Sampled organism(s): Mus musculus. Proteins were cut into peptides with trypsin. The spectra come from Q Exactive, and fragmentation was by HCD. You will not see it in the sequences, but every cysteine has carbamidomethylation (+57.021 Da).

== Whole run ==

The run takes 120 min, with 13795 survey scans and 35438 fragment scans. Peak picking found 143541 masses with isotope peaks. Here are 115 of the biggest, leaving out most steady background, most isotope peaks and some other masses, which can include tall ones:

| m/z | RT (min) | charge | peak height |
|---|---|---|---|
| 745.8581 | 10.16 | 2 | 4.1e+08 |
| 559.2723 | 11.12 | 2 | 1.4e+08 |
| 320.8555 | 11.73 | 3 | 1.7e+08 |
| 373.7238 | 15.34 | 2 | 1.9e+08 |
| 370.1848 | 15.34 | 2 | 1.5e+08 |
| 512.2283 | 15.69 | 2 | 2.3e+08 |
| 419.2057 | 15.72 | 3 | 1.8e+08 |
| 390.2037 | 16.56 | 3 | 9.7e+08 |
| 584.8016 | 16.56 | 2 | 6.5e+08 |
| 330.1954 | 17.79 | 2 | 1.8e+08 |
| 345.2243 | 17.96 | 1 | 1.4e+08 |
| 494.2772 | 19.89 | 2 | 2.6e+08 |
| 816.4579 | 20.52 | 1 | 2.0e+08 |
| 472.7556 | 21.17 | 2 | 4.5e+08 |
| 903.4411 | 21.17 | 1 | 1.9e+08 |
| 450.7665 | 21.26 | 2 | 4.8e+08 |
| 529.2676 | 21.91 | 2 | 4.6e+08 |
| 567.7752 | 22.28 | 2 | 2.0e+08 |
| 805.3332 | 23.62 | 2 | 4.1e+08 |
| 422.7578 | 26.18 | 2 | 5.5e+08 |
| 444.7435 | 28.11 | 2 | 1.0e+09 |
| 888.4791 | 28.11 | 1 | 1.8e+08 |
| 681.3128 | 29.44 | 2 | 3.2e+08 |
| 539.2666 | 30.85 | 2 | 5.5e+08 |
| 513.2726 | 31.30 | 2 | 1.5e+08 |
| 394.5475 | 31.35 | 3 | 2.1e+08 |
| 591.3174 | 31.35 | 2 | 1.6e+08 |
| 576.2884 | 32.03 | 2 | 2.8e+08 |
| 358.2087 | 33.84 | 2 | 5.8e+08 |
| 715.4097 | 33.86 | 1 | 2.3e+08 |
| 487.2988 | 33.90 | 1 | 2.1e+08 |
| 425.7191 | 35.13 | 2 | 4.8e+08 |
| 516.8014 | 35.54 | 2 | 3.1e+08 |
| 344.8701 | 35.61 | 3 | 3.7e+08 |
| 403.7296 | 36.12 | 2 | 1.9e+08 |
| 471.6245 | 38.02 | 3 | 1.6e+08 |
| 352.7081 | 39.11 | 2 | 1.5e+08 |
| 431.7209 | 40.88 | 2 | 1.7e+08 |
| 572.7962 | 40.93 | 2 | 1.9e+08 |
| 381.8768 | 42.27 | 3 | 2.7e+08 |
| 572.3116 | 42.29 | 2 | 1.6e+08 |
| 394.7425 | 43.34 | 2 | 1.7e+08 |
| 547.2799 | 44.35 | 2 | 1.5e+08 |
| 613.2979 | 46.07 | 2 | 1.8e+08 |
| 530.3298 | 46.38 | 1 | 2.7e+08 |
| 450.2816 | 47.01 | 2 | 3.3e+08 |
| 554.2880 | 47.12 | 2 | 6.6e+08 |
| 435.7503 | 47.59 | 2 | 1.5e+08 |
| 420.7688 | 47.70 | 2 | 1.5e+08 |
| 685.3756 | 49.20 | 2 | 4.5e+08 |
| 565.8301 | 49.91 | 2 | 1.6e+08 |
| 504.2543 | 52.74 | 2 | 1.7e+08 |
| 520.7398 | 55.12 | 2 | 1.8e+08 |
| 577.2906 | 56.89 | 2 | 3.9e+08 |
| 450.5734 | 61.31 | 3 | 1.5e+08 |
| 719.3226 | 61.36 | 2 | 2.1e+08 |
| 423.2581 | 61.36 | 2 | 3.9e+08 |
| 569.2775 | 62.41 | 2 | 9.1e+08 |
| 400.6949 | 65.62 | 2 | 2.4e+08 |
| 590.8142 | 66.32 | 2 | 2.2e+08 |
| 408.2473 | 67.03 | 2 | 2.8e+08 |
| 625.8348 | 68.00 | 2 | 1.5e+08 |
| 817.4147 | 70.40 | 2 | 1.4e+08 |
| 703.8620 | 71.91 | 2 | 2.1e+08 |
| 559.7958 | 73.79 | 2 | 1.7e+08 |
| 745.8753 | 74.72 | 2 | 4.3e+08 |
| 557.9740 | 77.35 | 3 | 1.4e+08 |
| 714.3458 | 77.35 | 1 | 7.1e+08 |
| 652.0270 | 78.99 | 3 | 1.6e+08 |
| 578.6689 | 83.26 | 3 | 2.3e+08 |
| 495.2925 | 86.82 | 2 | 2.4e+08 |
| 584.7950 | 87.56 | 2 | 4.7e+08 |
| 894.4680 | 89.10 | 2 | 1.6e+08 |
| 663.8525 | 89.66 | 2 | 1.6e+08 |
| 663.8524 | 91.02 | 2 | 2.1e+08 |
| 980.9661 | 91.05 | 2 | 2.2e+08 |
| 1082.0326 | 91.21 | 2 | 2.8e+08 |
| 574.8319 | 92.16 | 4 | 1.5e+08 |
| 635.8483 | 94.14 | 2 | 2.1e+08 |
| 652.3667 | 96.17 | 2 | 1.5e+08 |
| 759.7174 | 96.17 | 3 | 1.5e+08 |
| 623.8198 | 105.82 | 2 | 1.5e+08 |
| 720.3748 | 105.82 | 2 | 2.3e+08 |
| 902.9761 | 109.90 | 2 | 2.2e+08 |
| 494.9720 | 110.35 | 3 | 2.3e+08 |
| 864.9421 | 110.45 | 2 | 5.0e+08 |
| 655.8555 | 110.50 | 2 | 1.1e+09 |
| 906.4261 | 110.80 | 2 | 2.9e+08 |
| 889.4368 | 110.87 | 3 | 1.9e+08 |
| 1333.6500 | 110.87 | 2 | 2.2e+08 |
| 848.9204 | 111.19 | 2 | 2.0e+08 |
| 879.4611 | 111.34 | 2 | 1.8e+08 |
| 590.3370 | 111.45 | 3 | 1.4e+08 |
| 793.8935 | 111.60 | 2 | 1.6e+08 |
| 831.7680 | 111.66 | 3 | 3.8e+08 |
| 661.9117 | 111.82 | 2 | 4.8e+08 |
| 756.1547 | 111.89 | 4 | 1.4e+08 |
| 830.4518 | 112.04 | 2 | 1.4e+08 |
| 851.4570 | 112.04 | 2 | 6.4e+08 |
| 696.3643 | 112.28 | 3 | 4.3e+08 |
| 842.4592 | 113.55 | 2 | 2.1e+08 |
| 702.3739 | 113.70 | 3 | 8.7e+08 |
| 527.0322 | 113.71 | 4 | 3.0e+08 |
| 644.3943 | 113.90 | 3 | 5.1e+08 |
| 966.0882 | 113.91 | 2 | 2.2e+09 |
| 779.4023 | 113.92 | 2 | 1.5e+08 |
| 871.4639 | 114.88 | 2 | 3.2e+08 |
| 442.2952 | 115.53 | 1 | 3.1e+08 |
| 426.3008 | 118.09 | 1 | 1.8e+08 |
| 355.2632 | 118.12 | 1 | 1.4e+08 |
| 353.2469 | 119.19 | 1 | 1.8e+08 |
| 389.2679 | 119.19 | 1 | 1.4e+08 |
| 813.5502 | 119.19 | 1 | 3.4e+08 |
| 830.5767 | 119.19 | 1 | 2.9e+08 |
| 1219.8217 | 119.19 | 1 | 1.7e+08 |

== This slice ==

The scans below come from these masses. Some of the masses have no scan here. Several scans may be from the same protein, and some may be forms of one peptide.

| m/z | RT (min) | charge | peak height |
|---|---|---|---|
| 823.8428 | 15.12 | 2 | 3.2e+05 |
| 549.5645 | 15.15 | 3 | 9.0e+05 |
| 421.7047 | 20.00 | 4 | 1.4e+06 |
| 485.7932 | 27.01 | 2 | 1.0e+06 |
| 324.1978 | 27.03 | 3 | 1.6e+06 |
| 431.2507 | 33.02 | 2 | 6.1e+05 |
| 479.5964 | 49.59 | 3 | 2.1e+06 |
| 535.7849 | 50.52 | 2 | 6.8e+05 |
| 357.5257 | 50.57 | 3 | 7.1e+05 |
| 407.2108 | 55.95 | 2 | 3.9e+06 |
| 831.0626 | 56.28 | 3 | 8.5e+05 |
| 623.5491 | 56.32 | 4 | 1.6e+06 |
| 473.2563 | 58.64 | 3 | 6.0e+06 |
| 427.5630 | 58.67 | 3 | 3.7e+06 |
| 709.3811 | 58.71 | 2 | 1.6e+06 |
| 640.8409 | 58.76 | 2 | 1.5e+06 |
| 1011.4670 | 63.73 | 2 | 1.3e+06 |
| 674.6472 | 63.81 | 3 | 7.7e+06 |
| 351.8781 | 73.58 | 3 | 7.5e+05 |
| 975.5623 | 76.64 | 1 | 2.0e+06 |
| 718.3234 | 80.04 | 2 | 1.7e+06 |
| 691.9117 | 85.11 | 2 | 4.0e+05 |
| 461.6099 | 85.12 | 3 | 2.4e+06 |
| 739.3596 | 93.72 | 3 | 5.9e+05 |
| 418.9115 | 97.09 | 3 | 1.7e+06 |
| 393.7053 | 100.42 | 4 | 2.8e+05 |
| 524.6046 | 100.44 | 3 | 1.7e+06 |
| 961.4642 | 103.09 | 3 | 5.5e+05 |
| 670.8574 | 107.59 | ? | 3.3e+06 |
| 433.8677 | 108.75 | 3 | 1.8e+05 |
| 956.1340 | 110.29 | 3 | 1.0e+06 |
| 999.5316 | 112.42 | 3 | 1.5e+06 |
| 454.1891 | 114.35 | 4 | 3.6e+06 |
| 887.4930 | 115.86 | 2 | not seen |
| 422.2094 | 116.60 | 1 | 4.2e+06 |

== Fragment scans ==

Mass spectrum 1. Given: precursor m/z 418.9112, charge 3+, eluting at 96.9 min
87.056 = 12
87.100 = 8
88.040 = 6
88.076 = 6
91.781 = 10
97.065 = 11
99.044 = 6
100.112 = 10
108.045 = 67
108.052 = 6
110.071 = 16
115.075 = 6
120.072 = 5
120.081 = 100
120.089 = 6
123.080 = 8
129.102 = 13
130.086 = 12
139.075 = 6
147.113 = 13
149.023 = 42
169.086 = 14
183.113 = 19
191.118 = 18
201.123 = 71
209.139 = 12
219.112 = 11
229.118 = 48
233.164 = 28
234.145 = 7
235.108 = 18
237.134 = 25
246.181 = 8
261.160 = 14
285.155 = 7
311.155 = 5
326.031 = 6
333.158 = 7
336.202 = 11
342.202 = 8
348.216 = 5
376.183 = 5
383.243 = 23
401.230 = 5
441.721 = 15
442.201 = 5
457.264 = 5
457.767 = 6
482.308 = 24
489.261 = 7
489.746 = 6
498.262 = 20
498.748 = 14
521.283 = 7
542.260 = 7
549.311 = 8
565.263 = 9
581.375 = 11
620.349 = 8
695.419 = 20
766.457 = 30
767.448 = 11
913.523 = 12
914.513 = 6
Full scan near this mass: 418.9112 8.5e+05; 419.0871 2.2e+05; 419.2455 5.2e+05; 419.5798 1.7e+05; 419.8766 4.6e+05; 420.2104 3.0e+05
Annotation: 87.06 is Imm-N | 88.04 is Imm-D | 110.07 is Imm-H | 120.08 is Imm-F | 129.10 is y1-H2O | 130.09 is y1-NH3 | 147.11 is y1 | 191.12 is internal FA-CO | 201.12 is a2 | 209.14 is internal VH-CO | 219.11 is internal FA | 229.12 is b2 | 233.16 is internal LF-CO | 237.13 is internal VH | 246.18 is y2 | 261.16 is internal LF | 285.16 is internal ANV | 333.16 is internal FAN | 336.20 is internal VVH | 342.20 is b3 | 348.22 is y6^2 | 383.24 is y3 | 457.26 is y8^2 | 457.77 is y8^2 isotope | 482.31 is y4 | 581.38 is y5 | 695.42 is y6 | 766.46 is y7 | 913.52 is y8
Proposed peptide: LDLFANVVHVK
Est. probability: 0.99
Lower-ranked matches: n/a
Source protein: Isocitrate dehydrogenase [NAD] subunit, mitochondrial (Idh3b, Q91VA7)

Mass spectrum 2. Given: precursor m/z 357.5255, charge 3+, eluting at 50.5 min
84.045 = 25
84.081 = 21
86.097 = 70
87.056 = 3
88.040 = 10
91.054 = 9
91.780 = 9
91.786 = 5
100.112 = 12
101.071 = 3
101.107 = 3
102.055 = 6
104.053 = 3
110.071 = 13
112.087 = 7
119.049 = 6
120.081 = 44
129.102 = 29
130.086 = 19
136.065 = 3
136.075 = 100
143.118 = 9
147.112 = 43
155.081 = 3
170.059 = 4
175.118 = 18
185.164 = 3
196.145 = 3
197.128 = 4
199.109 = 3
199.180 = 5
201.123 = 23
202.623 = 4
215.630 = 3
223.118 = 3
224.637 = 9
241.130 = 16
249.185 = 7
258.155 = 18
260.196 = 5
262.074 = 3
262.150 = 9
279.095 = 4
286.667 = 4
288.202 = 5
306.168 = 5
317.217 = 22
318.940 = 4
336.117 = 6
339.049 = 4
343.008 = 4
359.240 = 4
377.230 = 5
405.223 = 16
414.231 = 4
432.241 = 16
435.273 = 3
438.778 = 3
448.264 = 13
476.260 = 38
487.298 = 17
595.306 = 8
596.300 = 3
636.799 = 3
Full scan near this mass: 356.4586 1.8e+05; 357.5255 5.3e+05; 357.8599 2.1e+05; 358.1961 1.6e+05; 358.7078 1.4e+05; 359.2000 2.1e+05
Annotation: 84.08 is Imm-K-NH3 | 86.10 is Imm-L/I | 88.04 is Imm-D | 101.11 is Imm-K | 112.09 is Imm-R-NH3 | 120.08 is Imm-F | 129.10 is y1-H2O | 130.09 is y1-NH3 | 136.08 is Imm-Y | 147.11 is y1 | 241.13 is b2-NH3 | 258.16 is b2 | 260.20 is y2 | 279.10 is internal YD | 317.22 is y3 | 336.12 is internal YDG | 377.23 is a3 | 405.22 is b3 | 414.23 is y4-H2O | 432.24 is y4 | 448.26 is a4 | 476.26 is b4 | 595.31 is y5
Proposed peptide: TRFAYDGLK
Est. probability: 0.99
Lower-ranked matches: n/a
Source protein: NADH-ubiquinone oxidoreductase 75 kDa subunit, mitochondrial (Ndufs1, Q91VD9)

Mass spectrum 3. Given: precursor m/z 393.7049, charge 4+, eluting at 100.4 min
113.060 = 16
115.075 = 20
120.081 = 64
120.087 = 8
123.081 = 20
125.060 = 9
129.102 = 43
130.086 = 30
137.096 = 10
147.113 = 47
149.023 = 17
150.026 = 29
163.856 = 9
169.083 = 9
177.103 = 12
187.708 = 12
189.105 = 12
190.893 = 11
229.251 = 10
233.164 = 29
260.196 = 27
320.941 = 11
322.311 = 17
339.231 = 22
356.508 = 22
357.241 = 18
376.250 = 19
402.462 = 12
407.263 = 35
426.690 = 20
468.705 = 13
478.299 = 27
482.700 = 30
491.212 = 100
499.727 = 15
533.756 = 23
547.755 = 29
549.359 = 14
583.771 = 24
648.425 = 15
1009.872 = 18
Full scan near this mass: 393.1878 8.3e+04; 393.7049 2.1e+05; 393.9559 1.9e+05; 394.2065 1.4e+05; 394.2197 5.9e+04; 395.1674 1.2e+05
Annotation: 120.08 is Imm-F | 129.10 is y1-H2O | 130.09 is y1-NH3 | 147.11 is y1 | 260.20 is y2 | 407.26 is y3 | 426.69 is b7^2 | 478.30 is y4 | 482.70 is b8-NH3^2 | 491.21 is b8^2 | 547.76 is b9^2
Proposed peptide: KVESLQEEIAFLK, carrying a calcium ion in place of two protons (+37.947 Da) at an undetermined site
Est. probability: 0.90
Lower-ranked matches: n/a
Source protein: Vimentin (Vim, P20152)

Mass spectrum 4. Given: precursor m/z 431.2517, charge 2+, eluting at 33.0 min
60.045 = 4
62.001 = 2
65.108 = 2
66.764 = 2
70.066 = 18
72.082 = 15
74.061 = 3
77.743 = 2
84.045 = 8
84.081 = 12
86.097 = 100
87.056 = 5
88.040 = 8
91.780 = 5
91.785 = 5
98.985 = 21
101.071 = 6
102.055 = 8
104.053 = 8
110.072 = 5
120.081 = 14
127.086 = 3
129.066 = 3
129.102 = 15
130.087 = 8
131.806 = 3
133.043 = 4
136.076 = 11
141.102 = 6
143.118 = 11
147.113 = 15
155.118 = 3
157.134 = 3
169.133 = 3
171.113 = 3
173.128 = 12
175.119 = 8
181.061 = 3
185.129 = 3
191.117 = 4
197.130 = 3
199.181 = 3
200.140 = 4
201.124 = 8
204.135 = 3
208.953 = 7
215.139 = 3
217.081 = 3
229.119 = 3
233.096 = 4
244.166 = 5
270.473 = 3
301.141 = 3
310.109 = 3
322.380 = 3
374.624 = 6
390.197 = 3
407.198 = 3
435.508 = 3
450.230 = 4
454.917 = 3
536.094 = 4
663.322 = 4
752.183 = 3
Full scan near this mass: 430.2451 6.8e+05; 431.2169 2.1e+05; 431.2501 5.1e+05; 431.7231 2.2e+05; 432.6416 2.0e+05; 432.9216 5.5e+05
Annotation: -
Proposed peptide: none found

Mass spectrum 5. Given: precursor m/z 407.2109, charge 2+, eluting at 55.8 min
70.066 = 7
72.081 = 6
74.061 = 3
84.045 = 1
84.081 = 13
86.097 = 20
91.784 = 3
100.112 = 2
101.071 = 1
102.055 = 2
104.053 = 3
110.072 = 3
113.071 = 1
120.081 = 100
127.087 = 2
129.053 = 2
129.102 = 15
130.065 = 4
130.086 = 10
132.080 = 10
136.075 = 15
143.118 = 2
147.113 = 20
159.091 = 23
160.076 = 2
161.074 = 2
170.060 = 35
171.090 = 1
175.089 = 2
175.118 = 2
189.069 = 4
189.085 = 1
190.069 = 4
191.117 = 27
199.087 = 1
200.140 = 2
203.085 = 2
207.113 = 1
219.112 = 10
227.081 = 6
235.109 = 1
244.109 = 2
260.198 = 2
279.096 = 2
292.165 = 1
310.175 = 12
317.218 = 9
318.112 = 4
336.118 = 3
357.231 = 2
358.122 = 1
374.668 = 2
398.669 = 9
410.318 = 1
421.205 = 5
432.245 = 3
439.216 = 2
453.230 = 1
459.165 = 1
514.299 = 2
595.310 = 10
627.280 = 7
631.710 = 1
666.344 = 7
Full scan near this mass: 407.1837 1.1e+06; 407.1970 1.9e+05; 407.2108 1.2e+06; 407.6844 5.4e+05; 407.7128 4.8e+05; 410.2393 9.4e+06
Relative to scan 2, the neutral mass is about 257.15 Da lighter. Shared peaks include scan 2's y1, y2, y3, y4 and y5. Shifted by that mass: that scan's b4 to 219.11 (b2 here).
Annotation: 84.08 is Imm-K-NH3 | 86.10 is Imm-L/I | 120.08 is Imm-F | 129.10 is y1-H2O | 130.09 is y1-NH3 | 136.08 is Imm-Y | 147.11 is y1 | 191.12 is a2 | 207.11 is internal AY-CO | 219.11 is b2 | 235.11 is internal AY | 260.20 is y2 | 279.10 is internal YD | 317.22 is y3 | 336.12 is internal YDG | 432.25 is y4 | 595.31 is y5 | 666.34 is y6
Proposed peptide: FAYDGLK
Est. probability: 0.99
Lower-ranked matches: n/a
Source protein: NADH-ubiquinone oxidoreductase 75 kDa subunit, mitochondrial (Ndufs1, Q91VD9)

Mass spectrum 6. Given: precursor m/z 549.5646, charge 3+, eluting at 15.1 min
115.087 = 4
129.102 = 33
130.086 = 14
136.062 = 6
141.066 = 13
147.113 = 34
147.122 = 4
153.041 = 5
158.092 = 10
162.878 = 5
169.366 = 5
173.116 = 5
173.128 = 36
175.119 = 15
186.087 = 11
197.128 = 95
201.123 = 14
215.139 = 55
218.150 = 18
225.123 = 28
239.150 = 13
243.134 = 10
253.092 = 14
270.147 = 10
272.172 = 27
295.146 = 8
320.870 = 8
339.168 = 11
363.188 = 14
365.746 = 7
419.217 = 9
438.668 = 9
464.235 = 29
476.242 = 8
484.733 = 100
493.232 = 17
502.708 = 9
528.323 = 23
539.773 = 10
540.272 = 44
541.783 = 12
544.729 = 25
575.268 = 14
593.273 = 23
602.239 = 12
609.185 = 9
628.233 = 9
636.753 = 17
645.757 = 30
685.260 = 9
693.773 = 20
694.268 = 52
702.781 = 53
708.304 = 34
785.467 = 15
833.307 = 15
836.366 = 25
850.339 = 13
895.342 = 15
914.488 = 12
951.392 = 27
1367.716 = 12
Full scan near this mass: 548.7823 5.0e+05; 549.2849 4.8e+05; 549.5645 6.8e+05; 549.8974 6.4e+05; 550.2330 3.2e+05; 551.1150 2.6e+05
Annotation: 129.10 is y1-H2O | 130.09 is y1-NH3 | 147.11 is y1 | 215.14 is a2 | 225.12 is b2-H2O | 243.13 is b2 | 253.09 is internal N(deam)H | 339.17 is b3-H2O | 363.19 is y3 | 464.24 is y4 | 544.73 is y10^2 | 575.27 is y5-H2O | 593.27 is y5 | 602.24 is y11^2 | 636.75 is y12-H2O^2 | 645.76 is y12^2 | 693.77 is y13-H2O^2 | 694.27 is y13-NH3^2 | 702.78 is y13^2 | 708.30 is y6 | 836.37 is y8 | 850.34 is b8-H2O | 951.39 is y9
Proposed peptide: ELNSN(deam)HDGADETSEK
Est. probability: 0.98
Lower-ranked matches: n/a
Source protein: Isoform 2 of Protein SET (Set, Q9EQU5-2)

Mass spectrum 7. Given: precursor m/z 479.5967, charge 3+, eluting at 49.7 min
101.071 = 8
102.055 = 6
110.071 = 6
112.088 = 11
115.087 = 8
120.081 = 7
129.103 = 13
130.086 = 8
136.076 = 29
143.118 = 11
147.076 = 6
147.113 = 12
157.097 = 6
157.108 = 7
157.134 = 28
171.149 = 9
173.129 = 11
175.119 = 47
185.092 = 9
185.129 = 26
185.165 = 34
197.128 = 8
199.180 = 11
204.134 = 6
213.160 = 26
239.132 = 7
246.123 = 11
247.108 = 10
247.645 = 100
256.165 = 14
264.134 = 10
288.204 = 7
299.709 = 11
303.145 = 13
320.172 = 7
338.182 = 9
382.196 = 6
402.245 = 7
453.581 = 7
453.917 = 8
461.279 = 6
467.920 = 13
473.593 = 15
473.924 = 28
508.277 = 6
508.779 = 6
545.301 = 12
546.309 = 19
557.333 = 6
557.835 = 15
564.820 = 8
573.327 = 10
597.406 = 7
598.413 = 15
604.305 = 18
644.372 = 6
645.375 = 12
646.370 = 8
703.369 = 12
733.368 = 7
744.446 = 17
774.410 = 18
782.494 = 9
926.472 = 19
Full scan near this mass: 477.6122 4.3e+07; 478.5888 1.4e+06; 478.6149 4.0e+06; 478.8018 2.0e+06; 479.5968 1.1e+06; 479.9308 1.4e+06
Annotation: 101.07 is a1 | 112.09 is Imm-R-NH3 | 136.08 is Imm-Y | 157.11 is y1-H2O | 175.12 is y1 | 239.13 is y3-NH3^2 | 247.65 is y3^2 | 264.13 is a2 | 382.20 is y6^2 | 473.59 is precursor-H2O^3 | 473.92 is precursor-NH3^3 | 508.28 is y8-NH3^2 | 508.78 is y8-NH3^2 isotope | 564.82 is y9-NH3^2 | 573.33 is y9^2 | 926.47 is b8-NH3
Proposed peptide: QYLLRPGDYRR
Est. probability: 0.90
Lower-ranked matches: n/a
Source protein: Gamma-crystallin A (Cryga, P04345)

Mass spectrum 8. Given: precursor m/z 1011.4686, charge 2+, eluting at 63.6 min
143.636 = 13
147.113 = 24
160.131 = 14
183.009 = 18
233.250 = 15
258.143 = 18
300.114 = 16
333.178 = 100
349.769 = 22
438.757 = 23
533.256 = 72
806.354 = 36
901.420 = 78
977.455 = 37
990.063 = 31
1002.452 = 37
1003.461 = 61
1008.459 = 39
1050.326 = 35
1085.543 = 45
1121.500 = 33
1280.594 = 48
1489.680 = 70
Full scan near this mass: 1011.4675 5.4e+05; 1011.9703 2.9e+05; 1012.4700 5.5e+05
Annotation: 147.11 is y1 | 258.14 is y2-H2O | 333.18 is y3 | 533.26 is y5 | 806.35 is y8 | 901.42 is b7 | 1085.54 is b9 | 1489.68 is b13
Proposed peptide: LCRVEQDLAMGTDAEGEK
Est. probability: 0.90
Lower-ranked matches: n/a
Source protein: Syntaxin-binding protein 1 (Stxbp1, O08599)

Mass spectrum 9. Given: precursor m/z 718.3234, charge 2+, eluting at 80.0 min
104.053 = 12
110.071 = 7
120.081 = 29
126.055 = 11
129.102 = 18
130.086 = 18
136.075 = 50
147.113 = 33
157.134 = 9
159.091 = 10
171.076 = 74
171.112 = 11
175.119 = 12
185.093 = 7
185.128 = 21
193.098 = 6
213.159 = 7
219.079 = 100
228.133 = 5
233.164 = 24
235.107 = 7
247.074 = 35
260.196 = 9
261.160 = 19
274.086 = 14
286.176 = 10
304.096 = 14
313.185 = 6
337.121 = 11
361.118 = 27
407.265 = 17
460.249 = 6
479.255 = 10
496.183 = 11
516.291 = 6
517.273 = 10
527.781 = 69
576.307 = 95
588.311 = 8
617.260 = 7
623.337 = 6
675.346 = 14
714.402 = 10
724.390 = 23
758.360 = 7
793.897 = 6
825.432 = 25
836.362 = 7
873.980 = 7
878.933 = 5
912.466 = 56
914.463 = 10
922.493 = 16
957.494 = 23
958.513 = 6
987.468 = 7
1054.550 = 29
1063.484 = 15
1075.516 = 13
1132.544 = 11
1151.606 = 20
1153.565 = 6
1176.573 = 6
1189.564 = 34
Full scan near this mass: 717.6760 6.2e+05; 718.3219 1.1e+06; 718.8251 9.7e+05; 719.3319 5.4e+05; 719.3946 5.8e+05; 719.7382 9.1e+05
Annotation: 104.05 is Imm-M | 120.08 is Imm-F | 129.10 is y1-H2O | 130.09 is y1-NH3 | 136.08 is Imm-Y | 147.11 is y1 | 219.08 is a2 | 233.16 is internal FI-CO | 247.07 is b2 | 260.20 is y2 | 261.16 is internal FI | 304.10 is b3 | 361.12 is b4 | 407.27 is y3 | 623.34 is y5 | 724.39 is y6 | 825.43 is y7 | 912.47 is y8 | 1075.52 is y9 | 1132.54 is y10 | 1189.56 is y11
Proposed peptide: DMGGYSTTTDFIK
Est. probability: 0.99
Lower-ranked matches: n/a
Source protein: Isocitrate dehydrogenase [NAD] subunit, mitochondrial (Idh3b, Q91VA7)

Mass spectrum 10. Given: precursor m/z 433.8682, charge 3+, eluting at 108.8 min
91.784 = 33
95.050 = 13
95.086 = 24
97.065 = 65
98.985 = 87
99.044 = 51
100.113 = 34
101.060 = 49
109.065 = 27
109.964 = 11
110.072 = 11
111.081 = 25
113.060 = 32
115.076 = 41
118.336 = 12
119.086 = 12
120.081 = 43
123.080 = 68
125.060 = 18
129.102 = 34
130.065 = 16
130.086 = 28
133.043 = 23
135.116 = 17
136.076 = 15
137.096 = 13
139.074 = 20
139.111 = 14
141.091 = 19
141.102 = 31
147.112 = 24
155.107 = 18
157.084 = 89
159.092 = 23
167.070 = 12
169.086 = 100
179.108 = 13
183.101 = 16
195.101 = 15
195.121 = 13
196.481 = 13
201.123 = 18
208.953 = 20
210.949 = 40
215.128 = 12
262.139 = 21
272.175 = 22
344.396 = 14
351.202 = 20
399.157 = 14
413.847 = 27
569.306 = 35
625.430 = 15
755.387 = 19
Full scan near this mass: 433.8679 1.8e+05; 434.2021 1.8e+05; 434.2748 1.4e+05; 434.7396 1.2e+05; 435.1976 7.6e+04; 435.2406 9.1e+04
Annotation: -
Proposed peptide: no reliable match

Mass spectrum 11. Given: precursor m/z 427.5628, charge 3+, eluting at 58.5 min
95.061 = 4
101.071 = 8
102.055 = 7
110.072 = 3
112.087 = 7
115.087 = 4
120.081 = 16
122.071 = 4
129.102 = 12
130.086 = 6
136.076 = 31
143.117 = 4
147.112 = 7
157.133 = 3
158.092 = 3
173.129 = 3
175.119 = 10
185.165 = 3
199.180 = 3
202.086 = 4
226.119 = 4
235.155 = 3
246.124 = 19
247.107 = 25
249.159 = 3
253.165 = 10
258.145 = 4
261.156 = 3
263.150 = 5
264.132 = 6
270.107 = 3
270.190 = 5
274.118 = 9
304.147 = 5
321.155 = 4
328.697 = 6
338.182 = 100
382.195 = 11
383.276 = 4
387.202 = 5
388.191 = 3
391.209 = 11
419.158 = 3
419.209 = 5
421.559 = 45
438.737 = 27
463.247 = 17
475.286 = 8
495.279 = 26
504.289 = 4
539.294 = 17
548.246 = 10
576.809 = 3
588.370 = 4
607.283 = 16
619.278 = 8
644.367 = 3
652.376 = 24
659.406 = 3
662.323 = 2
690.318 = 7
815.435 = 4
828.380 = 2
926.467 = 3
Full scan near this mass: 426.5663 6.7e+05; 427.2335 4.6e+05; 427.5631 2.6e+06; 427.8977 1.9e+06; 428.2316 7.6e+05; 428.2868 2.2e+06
Compared with scan 7, this peptide measures about 156.10 Da lighter. Recurring here: scan 7's y1. Moved by the same mass, divided by the ion's charge: scan 7's y6^2 to 304.15 (y5^2 here), y9^2 to 495.28 (y8^2 here).
Annotation: 101.07 is a1 | 112.09 is Imm-R-NH3 | 136.08 is Imm-Y | 158.09 is y1-NH3 | 175.12 is y1 | 247.11 is y4-NH3^2 | 264.13 is a2 | 270.11 is internal PGD | 270.19 is internal LR | 274.12 is b2-H2O | 304.15 is y5^2 | 321.16 is y2-NH3 | 328.70 is b5-H2O^2 | 338.18 is y2 | 382.20 is y6^2 | 383.28 is internal LLR | 387.20 is b3-H2O | 421.56 is precursor-H2O^3 | 438.74 is y7^2 | 463.25 is b8-H2O^2 | 495.28 is y8^2 | 576.81 is y9^2 | 607.28 is y5 | 926.47 is b8-NH3
Proposed peptide: QYLLRPGDYR
Est. probability: 0.99
Lower-ranked matches: n/a
Source protein: Gamma-crystallin A (Cryga, P04345)

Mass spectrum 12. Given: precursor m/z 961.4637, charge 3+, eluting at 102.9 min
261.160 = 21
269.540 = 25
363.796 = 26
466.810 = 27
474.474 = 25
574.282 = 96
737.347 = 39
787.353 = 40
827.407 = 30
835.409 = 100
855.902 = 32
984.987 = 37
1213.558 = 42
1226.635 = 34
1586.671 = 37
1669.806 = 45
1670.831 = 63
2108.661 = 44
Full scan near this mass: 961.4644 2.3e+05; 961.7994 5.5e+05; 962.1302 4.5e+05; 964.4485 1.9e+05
Annotation: 261.16 is y3 | 574.28 is y6 | 737.35 is y7 | 787.35 is b6 | 835.41 is y16^2 | 1213.56 is b10 | 1669.81 is y16
Proposed peptide: M(ox)PWEQVQGQLPALQDTGHLYPESGGK
Est. probability: 0.60
Lower-ranked matches: n/a
Source protein: Isoform 2 of C-terminal-binding protein 2 (Ctbp2, P56546-2) (or a close relative), if the peptide is right

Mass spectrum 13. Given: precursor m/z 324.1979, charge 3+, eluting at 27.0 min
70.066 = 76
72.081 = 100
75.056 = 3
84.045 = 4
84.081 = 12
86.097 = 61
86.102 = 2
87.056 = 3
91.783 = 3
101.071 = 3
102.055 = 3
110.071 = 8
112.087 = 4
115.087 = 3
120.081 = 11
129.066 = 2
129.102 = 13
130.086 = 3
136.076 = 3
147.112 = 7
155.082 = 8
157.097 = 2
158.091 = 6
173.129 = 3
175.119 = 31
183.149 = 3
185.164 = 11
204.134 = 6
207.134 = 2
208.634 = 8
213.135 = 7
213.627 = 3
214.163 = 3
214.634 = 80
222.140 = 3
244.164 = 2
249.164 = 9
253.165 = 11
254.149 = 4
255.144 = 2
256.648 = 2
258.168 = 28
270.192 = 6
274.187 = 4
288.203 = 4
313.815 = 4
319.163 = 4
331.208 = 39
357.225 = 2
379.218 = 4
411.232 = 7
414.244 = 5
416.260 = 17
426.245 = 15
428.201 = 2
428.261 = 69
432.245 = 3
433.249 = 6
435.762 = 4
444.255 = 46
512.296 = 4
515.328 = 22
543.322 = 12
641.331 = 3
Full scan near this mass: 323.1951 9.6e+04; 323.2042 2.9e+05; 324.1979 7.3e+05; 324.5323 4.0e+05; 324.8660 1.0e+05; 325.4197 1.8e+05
Annotation: 70.07 is Imm-P | 72.08 is Imm-V | 86.10 is Imm-L/I | 112.09 is Imm-R-NH3 | 129.10 is internal GV-CO | 155.08 is internal PG | 157.10 is internal GV | 158.09 is y1-NH3 | 175.12 is y1 | 213.63 is b4-H2O^2 | 214.63 is y4^2 | 253.17 is b2-NH3 | 254.15 is internal VPG | 270.19 is b2 | 274.19 is y2 | 331.21 is y3 | 357.23 is b3 | 411.23 is y4-NH3 | 416.26 is a4 | 426.25 is b4-H2O | 428.26 is y4 | 444.26 is b4 | 515.33 is a5 | 543.32 is b5
Proposed peptide: LRSSVPGVR
Est. probability: 0.99
Lower-ranked matches: n/a
Source protein: Vimentin (Vim, P20152)

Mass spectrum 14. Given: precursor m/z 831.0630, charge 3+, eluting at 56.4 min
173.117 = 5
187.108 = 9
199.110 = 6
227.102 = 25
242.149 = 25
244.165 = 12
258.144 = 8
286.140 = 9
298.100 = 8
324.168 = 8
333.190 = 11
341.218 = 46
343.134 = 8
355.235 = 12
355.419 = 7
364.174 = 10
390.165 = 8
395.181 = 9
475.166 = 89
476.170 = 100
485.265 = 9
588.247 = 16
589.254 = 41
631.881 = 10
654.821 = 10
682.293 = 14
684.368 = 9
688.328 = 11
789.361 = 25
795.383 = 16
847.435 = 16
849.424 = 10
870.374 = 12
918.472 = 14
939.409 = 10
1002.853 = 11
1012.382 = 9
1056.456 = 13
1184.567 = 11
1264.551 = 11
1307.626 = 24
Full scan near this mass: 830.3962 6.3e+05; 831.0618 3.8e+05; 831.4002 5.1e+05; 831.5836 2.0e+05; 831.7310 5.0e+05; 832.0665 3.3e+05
Annotation: 244.17 is y2 | 258.14 is a3 | 286.14 is b3 | 341.22 is y3 | 390.17 is internal PEY | 485.27 is y5 | 682.29 is b6 | 684.37 is y8 | 789.36 is y15-H2O^2 | 795.38 is b7 | 847.44 is y9 | 918.47 is y10 | 1056.46 is b9 | 1184.57 is b10 | 1307.63 is y13
Proposed peptide: VGEVCHITCKPEYAYGAAGSPPK
Est. probability: 0.99
Lower-ranked matches: n/a
Source protein: Peptidyl-prolyl cis-trans isomerase FKBP4 (Fkbp4, P30416)

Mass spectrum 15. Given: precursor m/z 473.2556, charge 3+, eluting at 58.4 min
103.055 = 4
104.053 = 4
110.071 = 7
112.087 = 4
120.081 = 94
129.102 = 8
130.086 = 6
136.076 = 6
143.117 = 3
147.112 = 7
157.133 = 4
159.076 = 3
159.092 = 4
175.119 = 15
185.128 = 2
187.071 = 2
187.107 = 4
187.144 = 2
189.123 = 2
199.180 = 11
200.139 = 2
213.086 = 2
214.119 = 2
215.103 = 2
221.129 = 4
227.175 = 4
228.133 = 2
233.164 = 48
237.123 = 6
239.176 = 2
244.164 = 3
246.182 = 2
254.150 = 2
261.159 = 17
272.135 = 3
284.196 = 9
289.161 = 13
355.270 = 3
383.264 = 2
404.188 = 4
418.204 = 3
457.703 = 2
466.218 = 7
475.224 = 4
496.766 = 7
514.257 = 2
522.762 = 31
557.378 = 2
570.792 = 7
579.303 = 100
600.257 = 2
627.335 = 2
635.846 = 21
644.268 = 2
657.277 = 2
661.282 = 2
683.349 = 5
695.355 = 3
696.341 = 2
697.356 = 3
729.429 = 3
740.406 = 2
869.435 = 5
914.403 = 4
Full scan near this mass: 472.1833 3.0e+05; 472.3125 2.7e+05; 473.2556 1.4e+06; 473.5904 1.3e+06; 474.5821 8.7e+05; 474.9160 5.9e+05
Annotation: 112.09 is Imm-R-NH3 | 120.08 is Imm-F | 175.12 is y1 | 199.18 is internal LL-CO | 200.14 is internal IN-CO | 227.18 is internal LL | 228.13 is internal IN | 233.16 is a2 | 261.16 is b2 | 272.14 is y2-NH3 | 289.16 is y2 | 418.20 is y3 | 457.70 is y7-NH3^2 | 466.22 is y7^2 | 522.76 is y8^2 | 570.79 is y9-NH3^2 | 579.30 is y9^2 | 627.34 is y10-NH3^2 | 635.85 is y10^2 | 644.27 is y5-NH3 | 914.40 is y7-NH3
Proposed peptide: FLLINRNEENR
Est. probability: 0.99
Lower-ranked matches: n/a
Source protein: Solute carrier family 2, facilitated glucose transporter member 1 (Slc2a1, P17809)

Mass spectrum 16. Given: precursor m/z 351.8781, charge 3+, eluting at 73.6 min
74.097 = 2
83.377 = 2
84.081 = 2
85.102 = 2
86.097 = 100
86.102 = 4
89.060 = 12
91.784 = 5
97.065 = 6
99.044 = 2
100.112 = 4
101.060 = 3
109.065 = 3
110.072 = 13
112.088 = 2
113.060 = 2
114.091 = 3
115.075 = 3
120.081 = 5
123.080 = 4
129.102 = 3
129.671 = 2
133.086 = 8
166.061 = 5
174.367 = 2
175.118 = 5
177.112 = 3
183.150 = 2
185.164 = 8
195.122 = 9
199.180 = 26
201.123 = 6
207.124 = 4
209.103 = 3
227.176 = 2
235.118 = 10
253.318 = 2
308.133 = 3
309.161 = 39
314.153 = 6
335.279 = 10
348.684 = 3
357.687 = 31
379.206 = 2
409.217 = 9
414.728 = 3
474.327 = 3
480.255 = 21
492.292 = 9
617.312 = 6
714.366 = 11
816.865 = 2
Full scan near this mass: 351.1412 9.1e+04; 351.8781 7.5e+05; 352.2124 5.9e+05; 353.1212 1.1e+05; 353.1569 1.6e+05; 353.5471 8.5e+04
Annotation: 86.10 is Imm-L/I | 110.07 is Imm-H | 112.09 is Imm-R-NH3 | 120.08 is Imm-F | 175.12 is y1 | 199.18 is a2 | 207.12 is internal PH-CO | 209.10 is internal HA | 227.18 is b2 | 235.12 is internal PH | 309.16 is y5^2 | 348.68 is y6-H2O^2 | 357.69 is y6^2 | 409.22 is y3 | 480.26 is y4 | 617.31 is y5 | 714.37 is y6
Proposed peptide: LLLPHAFSR
Est. probability: 0.99
Lower-ranked matches: n/a
Source protein: Papillary Renal Cell carcinoma (Translocation-associated) (Prcc, Q9EQC8)

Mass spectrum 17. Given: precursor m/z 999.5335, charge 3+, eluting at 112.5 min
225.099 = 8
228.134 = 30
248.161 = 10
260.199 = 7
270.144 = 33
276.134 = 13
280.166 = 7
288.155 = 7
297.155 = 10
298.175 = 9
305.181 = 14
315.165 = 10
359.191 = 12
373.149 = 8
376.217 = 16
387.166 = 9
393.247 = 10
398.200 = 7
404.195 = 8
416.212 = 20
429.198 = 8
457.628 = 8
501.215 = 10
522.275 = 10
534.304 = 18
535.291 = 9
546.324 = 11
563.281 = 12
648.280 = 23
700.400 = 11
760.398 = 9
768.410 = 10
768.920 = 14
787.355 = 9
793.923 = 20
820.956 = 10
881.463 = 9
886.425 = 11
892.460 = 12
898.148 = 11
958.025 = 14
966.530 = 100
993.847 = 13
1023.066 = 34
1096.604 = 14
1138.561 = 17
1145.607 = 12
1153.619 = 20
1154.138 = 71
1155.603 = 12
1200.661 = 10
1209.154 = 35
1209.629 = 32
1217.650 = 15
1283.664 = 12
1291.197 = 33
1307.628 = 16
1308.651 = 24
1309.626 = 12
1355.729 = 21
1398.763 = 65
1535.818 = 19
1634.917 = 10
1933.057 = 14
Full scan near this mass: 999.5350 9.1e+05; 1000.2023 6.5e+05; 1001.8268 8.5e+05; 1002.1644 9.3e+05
Annotation: 228.13 is internal VQ | 248.16 is y2 | 270.14 is b3-H2O | 276.13 is internal QF | 280.17 is internal PTV-H2O | 288.16 is b3 | 297.16 is internal SVQ-H2O | 298.18 is internal PTV | 315.17 is internal SVQ | 359.19 is y3-NH3 | 376.22 is y3 | 398.20 is b4-H2O | 404.20 is internal QFQ | 416.21 is b4 | 534.30 is internal PTVVH | 535.29 is a5 | 546.32 is y5 | 563.28 is b5 | 768.41 is y14^2 | 958.03 is y18-NH3^2 | 966.53 is y18^2 | 993.85 is precursor-NH3^3 | 1023.07 is y19^2 | 1096.60 is y20^2 | 1153.62 is y21^2 | 1209.15 is y22-NH3^2 | 1217.65 is y22^2 | 1291.20 is y23^2 | 1398.76 is y13 | 1535.82 is y14 | 1634.92 is y15
Proposed peptide: TSVQFQNFLPTVVHPGDLQTQLAVQTK
Est. probability: 0.99
Lower-ranked matches: n/a
Source protein: AP-2 complex subunit alpha-1 (Ap2a1, P17426)

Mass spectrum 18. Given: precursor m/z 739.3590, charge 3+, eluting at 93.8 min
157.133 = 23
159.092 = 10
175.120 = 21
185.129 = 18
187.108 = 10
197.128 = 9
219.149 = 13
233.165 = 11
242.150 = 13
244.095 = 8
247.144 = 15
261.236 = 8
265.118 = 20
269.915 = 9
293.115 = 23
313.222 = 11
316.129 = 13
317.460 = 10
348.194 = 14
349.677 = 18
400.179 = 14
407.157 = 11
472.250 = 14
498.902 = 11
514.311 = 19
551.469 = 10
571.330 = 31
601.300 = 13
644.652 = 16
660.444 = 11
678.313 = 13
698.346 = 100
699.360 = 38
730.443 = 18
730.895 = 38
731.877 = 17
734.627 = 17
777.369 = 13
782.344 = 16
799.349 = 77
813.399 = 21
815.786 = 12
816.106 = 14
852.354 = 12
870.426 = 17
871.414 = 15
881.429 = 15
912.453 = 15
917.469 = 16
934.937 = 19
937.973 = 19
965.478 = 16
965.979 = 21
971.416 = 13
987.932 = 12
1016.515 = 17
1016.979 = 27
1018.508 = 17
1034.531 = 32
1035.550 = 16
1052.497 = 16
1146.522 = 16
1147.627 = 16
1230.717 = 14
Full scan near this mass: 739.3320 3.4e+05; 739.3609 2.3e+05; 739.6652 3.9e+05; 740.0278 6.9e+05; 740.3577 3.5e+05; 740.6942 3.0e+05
Annotation: 157.13 is a2 | 175.12 is y1 | 185.13 is b2 | 348.19 is b3 | 407.16 is internal YEN | 514.31 is y5 | 571.33 is y6 | 731.88 is y14^2 | 813.40 is y15^2 | 870.43 is y16^2 | 934.94 is y17^2 | 1016.52 is y10-H2O | 1034.53 is y10 | 1147.63 is y11
Proposed peptide: LAYENYEADLSTFQGPGGKR
Est. probability: 0.99
Lower-ranked matches: n/a
Source protein: Isoform 2 of C-terminal-binding protein 2 (Ctbp2, P56546-2)

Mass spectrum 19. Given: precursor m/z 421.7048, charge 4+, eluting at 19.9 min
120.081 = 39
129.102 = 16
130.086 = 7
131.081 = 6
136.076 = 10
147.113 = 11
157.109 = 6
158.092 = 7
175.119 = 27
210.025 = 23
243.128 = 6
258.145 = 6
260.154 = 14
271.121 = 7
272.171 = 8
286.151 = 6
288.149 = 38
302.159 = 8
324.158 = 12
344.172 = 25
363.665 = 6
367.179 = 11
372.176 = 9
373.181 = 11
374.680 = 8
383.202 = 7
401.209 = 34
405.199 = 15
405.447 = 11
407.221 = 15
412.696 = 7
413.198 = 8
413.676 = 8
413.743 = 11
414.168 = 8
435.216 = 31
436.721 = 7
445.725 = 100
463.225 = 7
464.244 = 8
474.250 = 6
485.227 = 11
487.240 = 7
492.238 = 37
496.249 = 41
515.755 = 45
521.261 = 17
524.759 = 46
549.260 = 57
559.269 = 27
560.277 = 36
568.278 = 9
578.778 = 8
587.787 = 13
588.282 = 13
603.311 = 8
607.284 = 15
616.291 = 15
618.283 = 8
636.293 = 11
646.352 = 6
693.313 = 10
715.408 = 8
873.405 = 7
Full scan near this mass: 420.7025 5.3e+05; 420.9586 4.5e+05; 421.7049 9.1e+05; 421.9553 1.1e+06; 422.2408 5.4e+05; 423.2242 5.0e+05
Annotation: 120.08 is Imm-F | 157.11 is y1-H2O | 158.09 is y1-NH3 | 175.12 is y1 | 260.15 is a2 | 271.12 is b2-NH3 | 288.15 is b2 | 407.22 is a3 | 435.22 is b3 | 436.72 is y8-H2O^2 | 445.73 is y8^2 | 463.23 is y4 | 464.24 is a4 | 487.24 is y9-H2O^2 | 492.24 is b4 | 496.25 is y9^2 | 515.76 is y10-H2O^2 | 521.26 is a5 | 524.76 is y10^2 | 549.26 is b5 | 559.27 is y11-H2O^2 | 560.28 is y5 | 568.28 is y11^2 | 587.79 is y12-H2O^2 | 616.29 is y13-H2O^2 | 618.28 is b6-H2O | 636.29 is b6 | 693.31 is b7
Proposed peptide: RMFGGSGTSSRPSSNR
Est. probability: 0.99
Lower-ranked matches: n/a
Source protein: Vimentin (Vim, P20152)

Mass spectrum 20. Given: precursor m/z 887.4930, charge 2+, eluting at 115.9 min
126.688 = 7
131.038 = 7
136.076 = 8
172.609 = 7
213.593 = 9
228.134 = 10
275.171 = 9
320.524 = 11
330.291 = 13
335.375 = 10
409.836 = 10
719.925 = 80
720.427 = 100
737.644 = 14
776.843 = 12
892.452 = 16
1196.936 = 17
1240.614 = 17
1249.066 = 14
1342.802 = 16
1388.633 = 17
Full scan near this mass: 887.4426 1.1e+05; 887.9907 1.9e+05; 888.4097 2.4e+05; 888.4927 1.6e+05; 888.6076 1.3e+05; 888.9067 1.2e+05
Annotation: 136.08 is Imm-Y | 228.13 is b2 | 720.43 is y6
Proposed peptide: NILLVHYNSVSHLHK
Est. probability: 0.60
Lower-ranked matches: n/a
Source protein: Zinc finger homeobox protein 2 (Zfhx2, Q2MHN3) (or a close relative), if the peptide is right

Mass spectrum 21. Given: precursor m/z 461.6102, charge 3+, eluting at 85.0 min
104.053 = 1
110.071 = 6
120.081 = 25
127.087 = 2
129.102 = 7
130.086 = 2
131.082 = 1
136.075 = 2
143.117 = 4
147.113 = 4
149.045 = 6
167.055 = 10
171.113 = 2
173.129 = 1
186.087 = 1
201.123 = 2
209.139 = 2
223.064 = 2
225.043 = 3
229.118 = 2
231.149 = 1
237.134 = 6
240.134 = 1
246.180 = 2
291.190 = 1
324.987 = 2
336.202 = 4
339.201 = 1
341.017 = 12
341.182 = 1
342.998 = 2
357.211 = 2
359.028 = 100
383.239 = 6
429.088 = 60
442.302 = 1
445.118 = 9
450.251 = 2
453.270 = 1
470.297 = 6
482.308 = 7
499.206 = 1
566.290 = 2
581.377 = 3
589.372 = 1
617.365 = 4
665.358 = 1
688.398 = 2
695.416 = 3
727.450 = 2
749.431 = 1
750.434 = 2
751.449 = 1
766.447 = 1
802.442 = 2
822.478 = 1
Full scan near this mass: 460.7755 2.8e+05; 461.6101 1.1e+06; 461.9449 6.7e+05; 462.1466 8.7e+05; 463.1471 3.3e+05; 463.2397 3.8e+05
Compared with scan 1, the neutral mass is about 128.10 Da heavier. Recurring here: that scan's y1, y2, y3, y4, y5, y6 and y7. Moved by the same mass: scan 1's b2 to 357.21 (b3 here), b3 to 470.30 (b4 here).
Annotation: 110.07 is Imm-H | 120.08 is Imm-F | 129.10 is y1-H2O | 130.09 is y1-NH3 | 147.11 is y1 | 246.18 is y2 | 291.19 is y5^2 | 336.20 is internal VVH | 339.20 is b3-H2O | 357.21 is b3 | 383.24 is y3 | 442.30 is a4 | 453.27 is b4-NH3 | 470.30 is b4 | 482.31 is y4 | 581.38 is y5 | 589.37 is a5 | 617.37 is b5 | 688.40 is b6 | 695.42 is y6 | 749.43 is y7-NH3 | 766.45 is y7 | 802.44 is b7
Proposed peptide: KLDLFANVVHVK
Est. probability: 0.99
Lower-ranked matches: n/a
Source protein: Isocitrate dehydrogenase [NAD] subunit, mitochondrial (Idh3b, Q91VA7)

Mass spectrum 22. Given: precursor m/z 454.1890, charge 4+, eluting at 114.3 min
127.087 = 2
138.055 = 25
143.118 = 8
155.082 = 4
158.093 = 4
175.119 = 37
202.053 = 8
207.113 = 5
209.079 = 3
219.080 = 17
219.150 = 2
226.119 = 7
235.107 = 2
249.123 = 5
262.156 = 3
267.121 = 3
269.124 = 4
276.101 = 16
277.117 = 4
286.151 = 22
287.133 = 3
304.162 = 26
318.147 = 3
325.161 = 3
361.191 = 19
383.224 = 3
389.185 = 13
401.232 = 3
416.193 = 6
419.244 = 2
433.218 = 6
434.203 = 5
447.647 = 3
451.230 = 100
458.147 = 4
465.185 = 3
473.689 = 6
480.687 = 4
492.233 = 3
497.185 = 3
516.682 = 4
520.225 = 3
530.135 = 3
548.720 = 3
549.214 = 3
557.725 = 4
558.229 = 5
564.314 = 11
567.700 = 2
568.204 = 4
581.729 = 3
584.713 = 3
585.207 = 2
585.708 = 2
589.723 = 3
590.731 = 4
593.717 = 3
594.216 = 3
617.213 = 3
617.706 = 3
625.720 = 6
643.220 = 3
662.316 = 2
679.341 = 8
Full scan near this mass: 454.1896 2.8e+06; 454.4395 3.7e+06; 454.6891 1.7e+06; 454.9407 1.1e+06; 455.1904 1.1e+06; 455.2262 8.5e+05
Annotation: -
Proposed peptide: unknown

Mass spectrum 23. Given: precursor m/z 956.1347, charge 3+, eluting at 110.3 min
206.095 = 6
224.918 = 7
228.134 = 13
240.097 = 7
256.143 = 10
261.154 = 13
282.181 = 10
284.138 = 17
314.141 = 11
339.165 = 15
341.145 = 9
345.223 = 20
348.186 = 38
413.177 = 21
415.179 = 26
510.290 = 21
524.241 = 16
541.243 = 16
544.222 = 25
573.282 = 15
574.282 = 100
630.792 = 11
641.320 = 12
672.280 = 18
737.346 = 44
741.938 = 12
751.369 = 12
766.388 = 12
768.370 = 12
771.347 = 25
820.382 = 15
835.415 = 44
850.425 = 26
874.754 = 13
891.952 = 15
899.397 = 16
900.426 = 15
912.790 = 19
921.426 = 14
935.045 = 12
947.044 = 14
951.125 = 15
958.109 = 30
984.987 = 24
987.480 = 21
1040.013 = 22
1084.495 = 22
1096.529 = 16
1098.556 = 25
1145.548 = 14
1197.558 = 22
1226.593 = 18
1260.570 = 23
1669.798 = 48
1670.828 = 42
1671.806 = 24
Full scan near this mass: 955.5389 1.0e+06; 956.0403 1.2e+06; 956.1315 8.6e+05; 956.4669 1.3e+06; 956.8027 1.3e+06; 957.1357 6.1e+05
Annotation: 228.13 is internal QV | 256.14 is internal PW-CO | 261.15 is y3 | 282.18 is internal LPA | 284.14 is internal PW | 348.19 is y4 | 413.18 is internal PWE | 415.18 is b3 | 544.22 is b4 | 573.28 is y11^2 | 574.28 is y6 | 630.79 is y12^2 | 672.28 is b5 | 737.35 is y7 | 751.37 is y14^2 | 771.35 is b6 | 835.42 is y16^2 | 850.43 is y8 | 891.95 is y17^2 | 899.40 is b7 | 987.48 is y9 | 1040.01 is y20-NH3^2 | 1084.50 is b9 | 1145.55 is y11 | 1197.56 is b10 | 1226.59 is y23^2 | 1260.57 is y12 | 1669.80 is y16
Proposed peptide: MPWEQVQGQLPALQDTGHLYPESGGK
Est. probability: 0.99
Lower-ranked matches: n/a
Source protein: Isoform 2 of C-terminal-binding protein 2 (Ctbp2, P56546-2) (or a close relative)

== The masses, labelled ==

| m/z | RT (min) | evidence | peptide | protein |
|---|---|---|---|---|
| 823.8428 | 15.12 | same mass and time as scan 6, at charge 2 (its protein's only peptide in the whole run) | ELNSN(deam)HDGADETSEK | Set (rests on one peptide) |
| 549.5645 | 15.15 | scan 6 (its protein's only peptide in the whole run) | ELNSN(deam)HDGADETSEK | Set (rests on one peptide) |
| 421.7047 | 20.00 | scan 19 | RMFGGSGTSSRPSSNR | Vim |
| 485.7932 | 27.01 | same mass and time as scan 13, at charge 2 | LRSSVPGVR | Vim |
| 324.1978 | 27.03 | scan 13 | LRSSVPGVR | Vim |
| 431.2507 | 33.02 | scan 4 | unknown | - |
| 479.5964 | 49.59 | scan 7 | QYLLRPGDYRR | Cryga |
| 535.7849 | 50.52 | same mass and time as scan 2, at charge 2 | TRFAYDGLK | Ndufs1 |
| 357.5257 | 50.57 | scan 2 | TRFAYDGLK | Ndufs1 |
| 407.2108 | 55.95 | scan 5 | FAYDGLK | Ndufs1 |
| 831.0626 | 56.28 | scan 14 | VGEVCHITCKPEYAYGAAGSPPK | Fkbp4 |
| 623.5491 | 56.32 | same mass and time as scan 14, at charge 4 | VGEVCHITCKPEYAYGAAGSPPK | Fkbp4 |
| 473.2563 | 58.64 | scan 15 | FLLINRNEENR | Slc2a1 |
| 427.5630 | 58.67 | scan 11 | QYLLRPGDYR | Cryga |
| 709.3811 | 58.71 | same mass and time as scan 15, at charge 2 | FLLINRNEENR | Slc2a1 |
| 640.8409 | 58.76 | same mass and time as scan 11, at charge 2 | QYLLRPGDYR | Cryga |
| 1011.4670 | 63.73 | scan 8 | LCRVEQDLAMGTDAEGEK | Stxbp1 |
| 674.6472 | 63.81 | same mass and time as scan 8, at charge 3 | LCRVEQDLAMGTDAEGEK | Stxbp1 |
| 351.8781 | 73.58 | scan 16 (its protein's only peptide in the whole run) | LLLPHAFSR | Prcc (rests on one peptide) |
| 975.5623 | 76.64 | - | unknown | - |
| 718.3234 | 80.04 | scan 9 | DMGGYSTTTDFIK | Idh3b |
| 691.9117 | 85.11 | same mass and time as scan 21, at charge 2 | KLDLFANVVHVK | Idh3b |
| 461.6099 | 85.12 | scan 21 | KLDLFANVVHVK | Idh3b |
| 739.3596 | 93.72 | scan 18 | LAYENYEADLSTFQGPGGKR | Ctbp2 |
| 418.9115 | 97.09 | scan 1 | LDLFANVVHVK | Idh3b |
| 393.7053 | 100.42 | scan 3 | KVESLQEEIAFLK, carrying a calcium ion in place of two protons (+37.947 Da) at an undetermined site | Vim |
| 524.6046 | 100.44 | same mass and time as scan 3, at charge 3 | KVESLQEEIAFLK, carrying a calcium ion in place of two protons (+37.947 Da) at an undetermined site | Vim |
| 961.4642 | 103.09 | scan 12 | M(ox)PWEQVQGQLPALQDTGHLYPESGGK (uncertain) | Ctbp2 (or a close relative), if the peptide is right |
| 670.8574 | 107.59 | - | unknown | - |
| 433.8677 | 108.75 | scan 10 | unknown | - |
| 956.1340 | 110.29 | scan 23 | MPWEQVQGQLPALQDTGHLYPESGGK | Ctbp2 (or a close relative) |
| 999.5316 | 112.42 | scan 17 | TSVQFQNFLPTVVHPGDLQTQLAVQTK | Ap2a1 |
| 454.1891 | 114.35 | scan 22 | unknown | - |
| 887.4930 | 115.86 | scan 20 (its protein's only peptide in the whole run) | NILLVHYNSVSHLHK (uncertain) | Zfhx2 (or a close relative), if the peptide is right (rests on one peptide) |
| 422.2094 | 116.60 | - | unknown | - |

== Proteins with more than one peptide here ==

- Scans 1, 9 and 21: 3 peptides of Isocitrate dehydrogenase [NAD] subunit, mitochondrial (Idh3b, Q91VA7). These scans cover residues 134-145 and 361-373 of its 384 residues.
- Scans 2 and 5: 2 peptides of NADH-ubiquinone oxidoreductase 75 kDa subunit, mitochondrial (Ndufs1, Q91VD9). These scans cover residues 290-298 of its 727 residues.
- Scans 3, 13 and 19: 3 peptides of Vimentin (Vim, P20152). These scans cover residues 13-28, 70-78 and 223-235 of its 466 residues.
- Scans 7 and 11: 2 peptides of Gamma-crystallin A (Cryga, P04345). These scans cover residues 143-153 of its 174 residues.
- Scans 18 and 23: 2 peptides of Isoform 2 of C-terminal-binding protein 2 (Ctbp2, P56546-2). These scans cover residues 138-163 and 262-281 of its 988 residues. 1 of the peptides could also come from a close relative. Scan 12 may belong here too.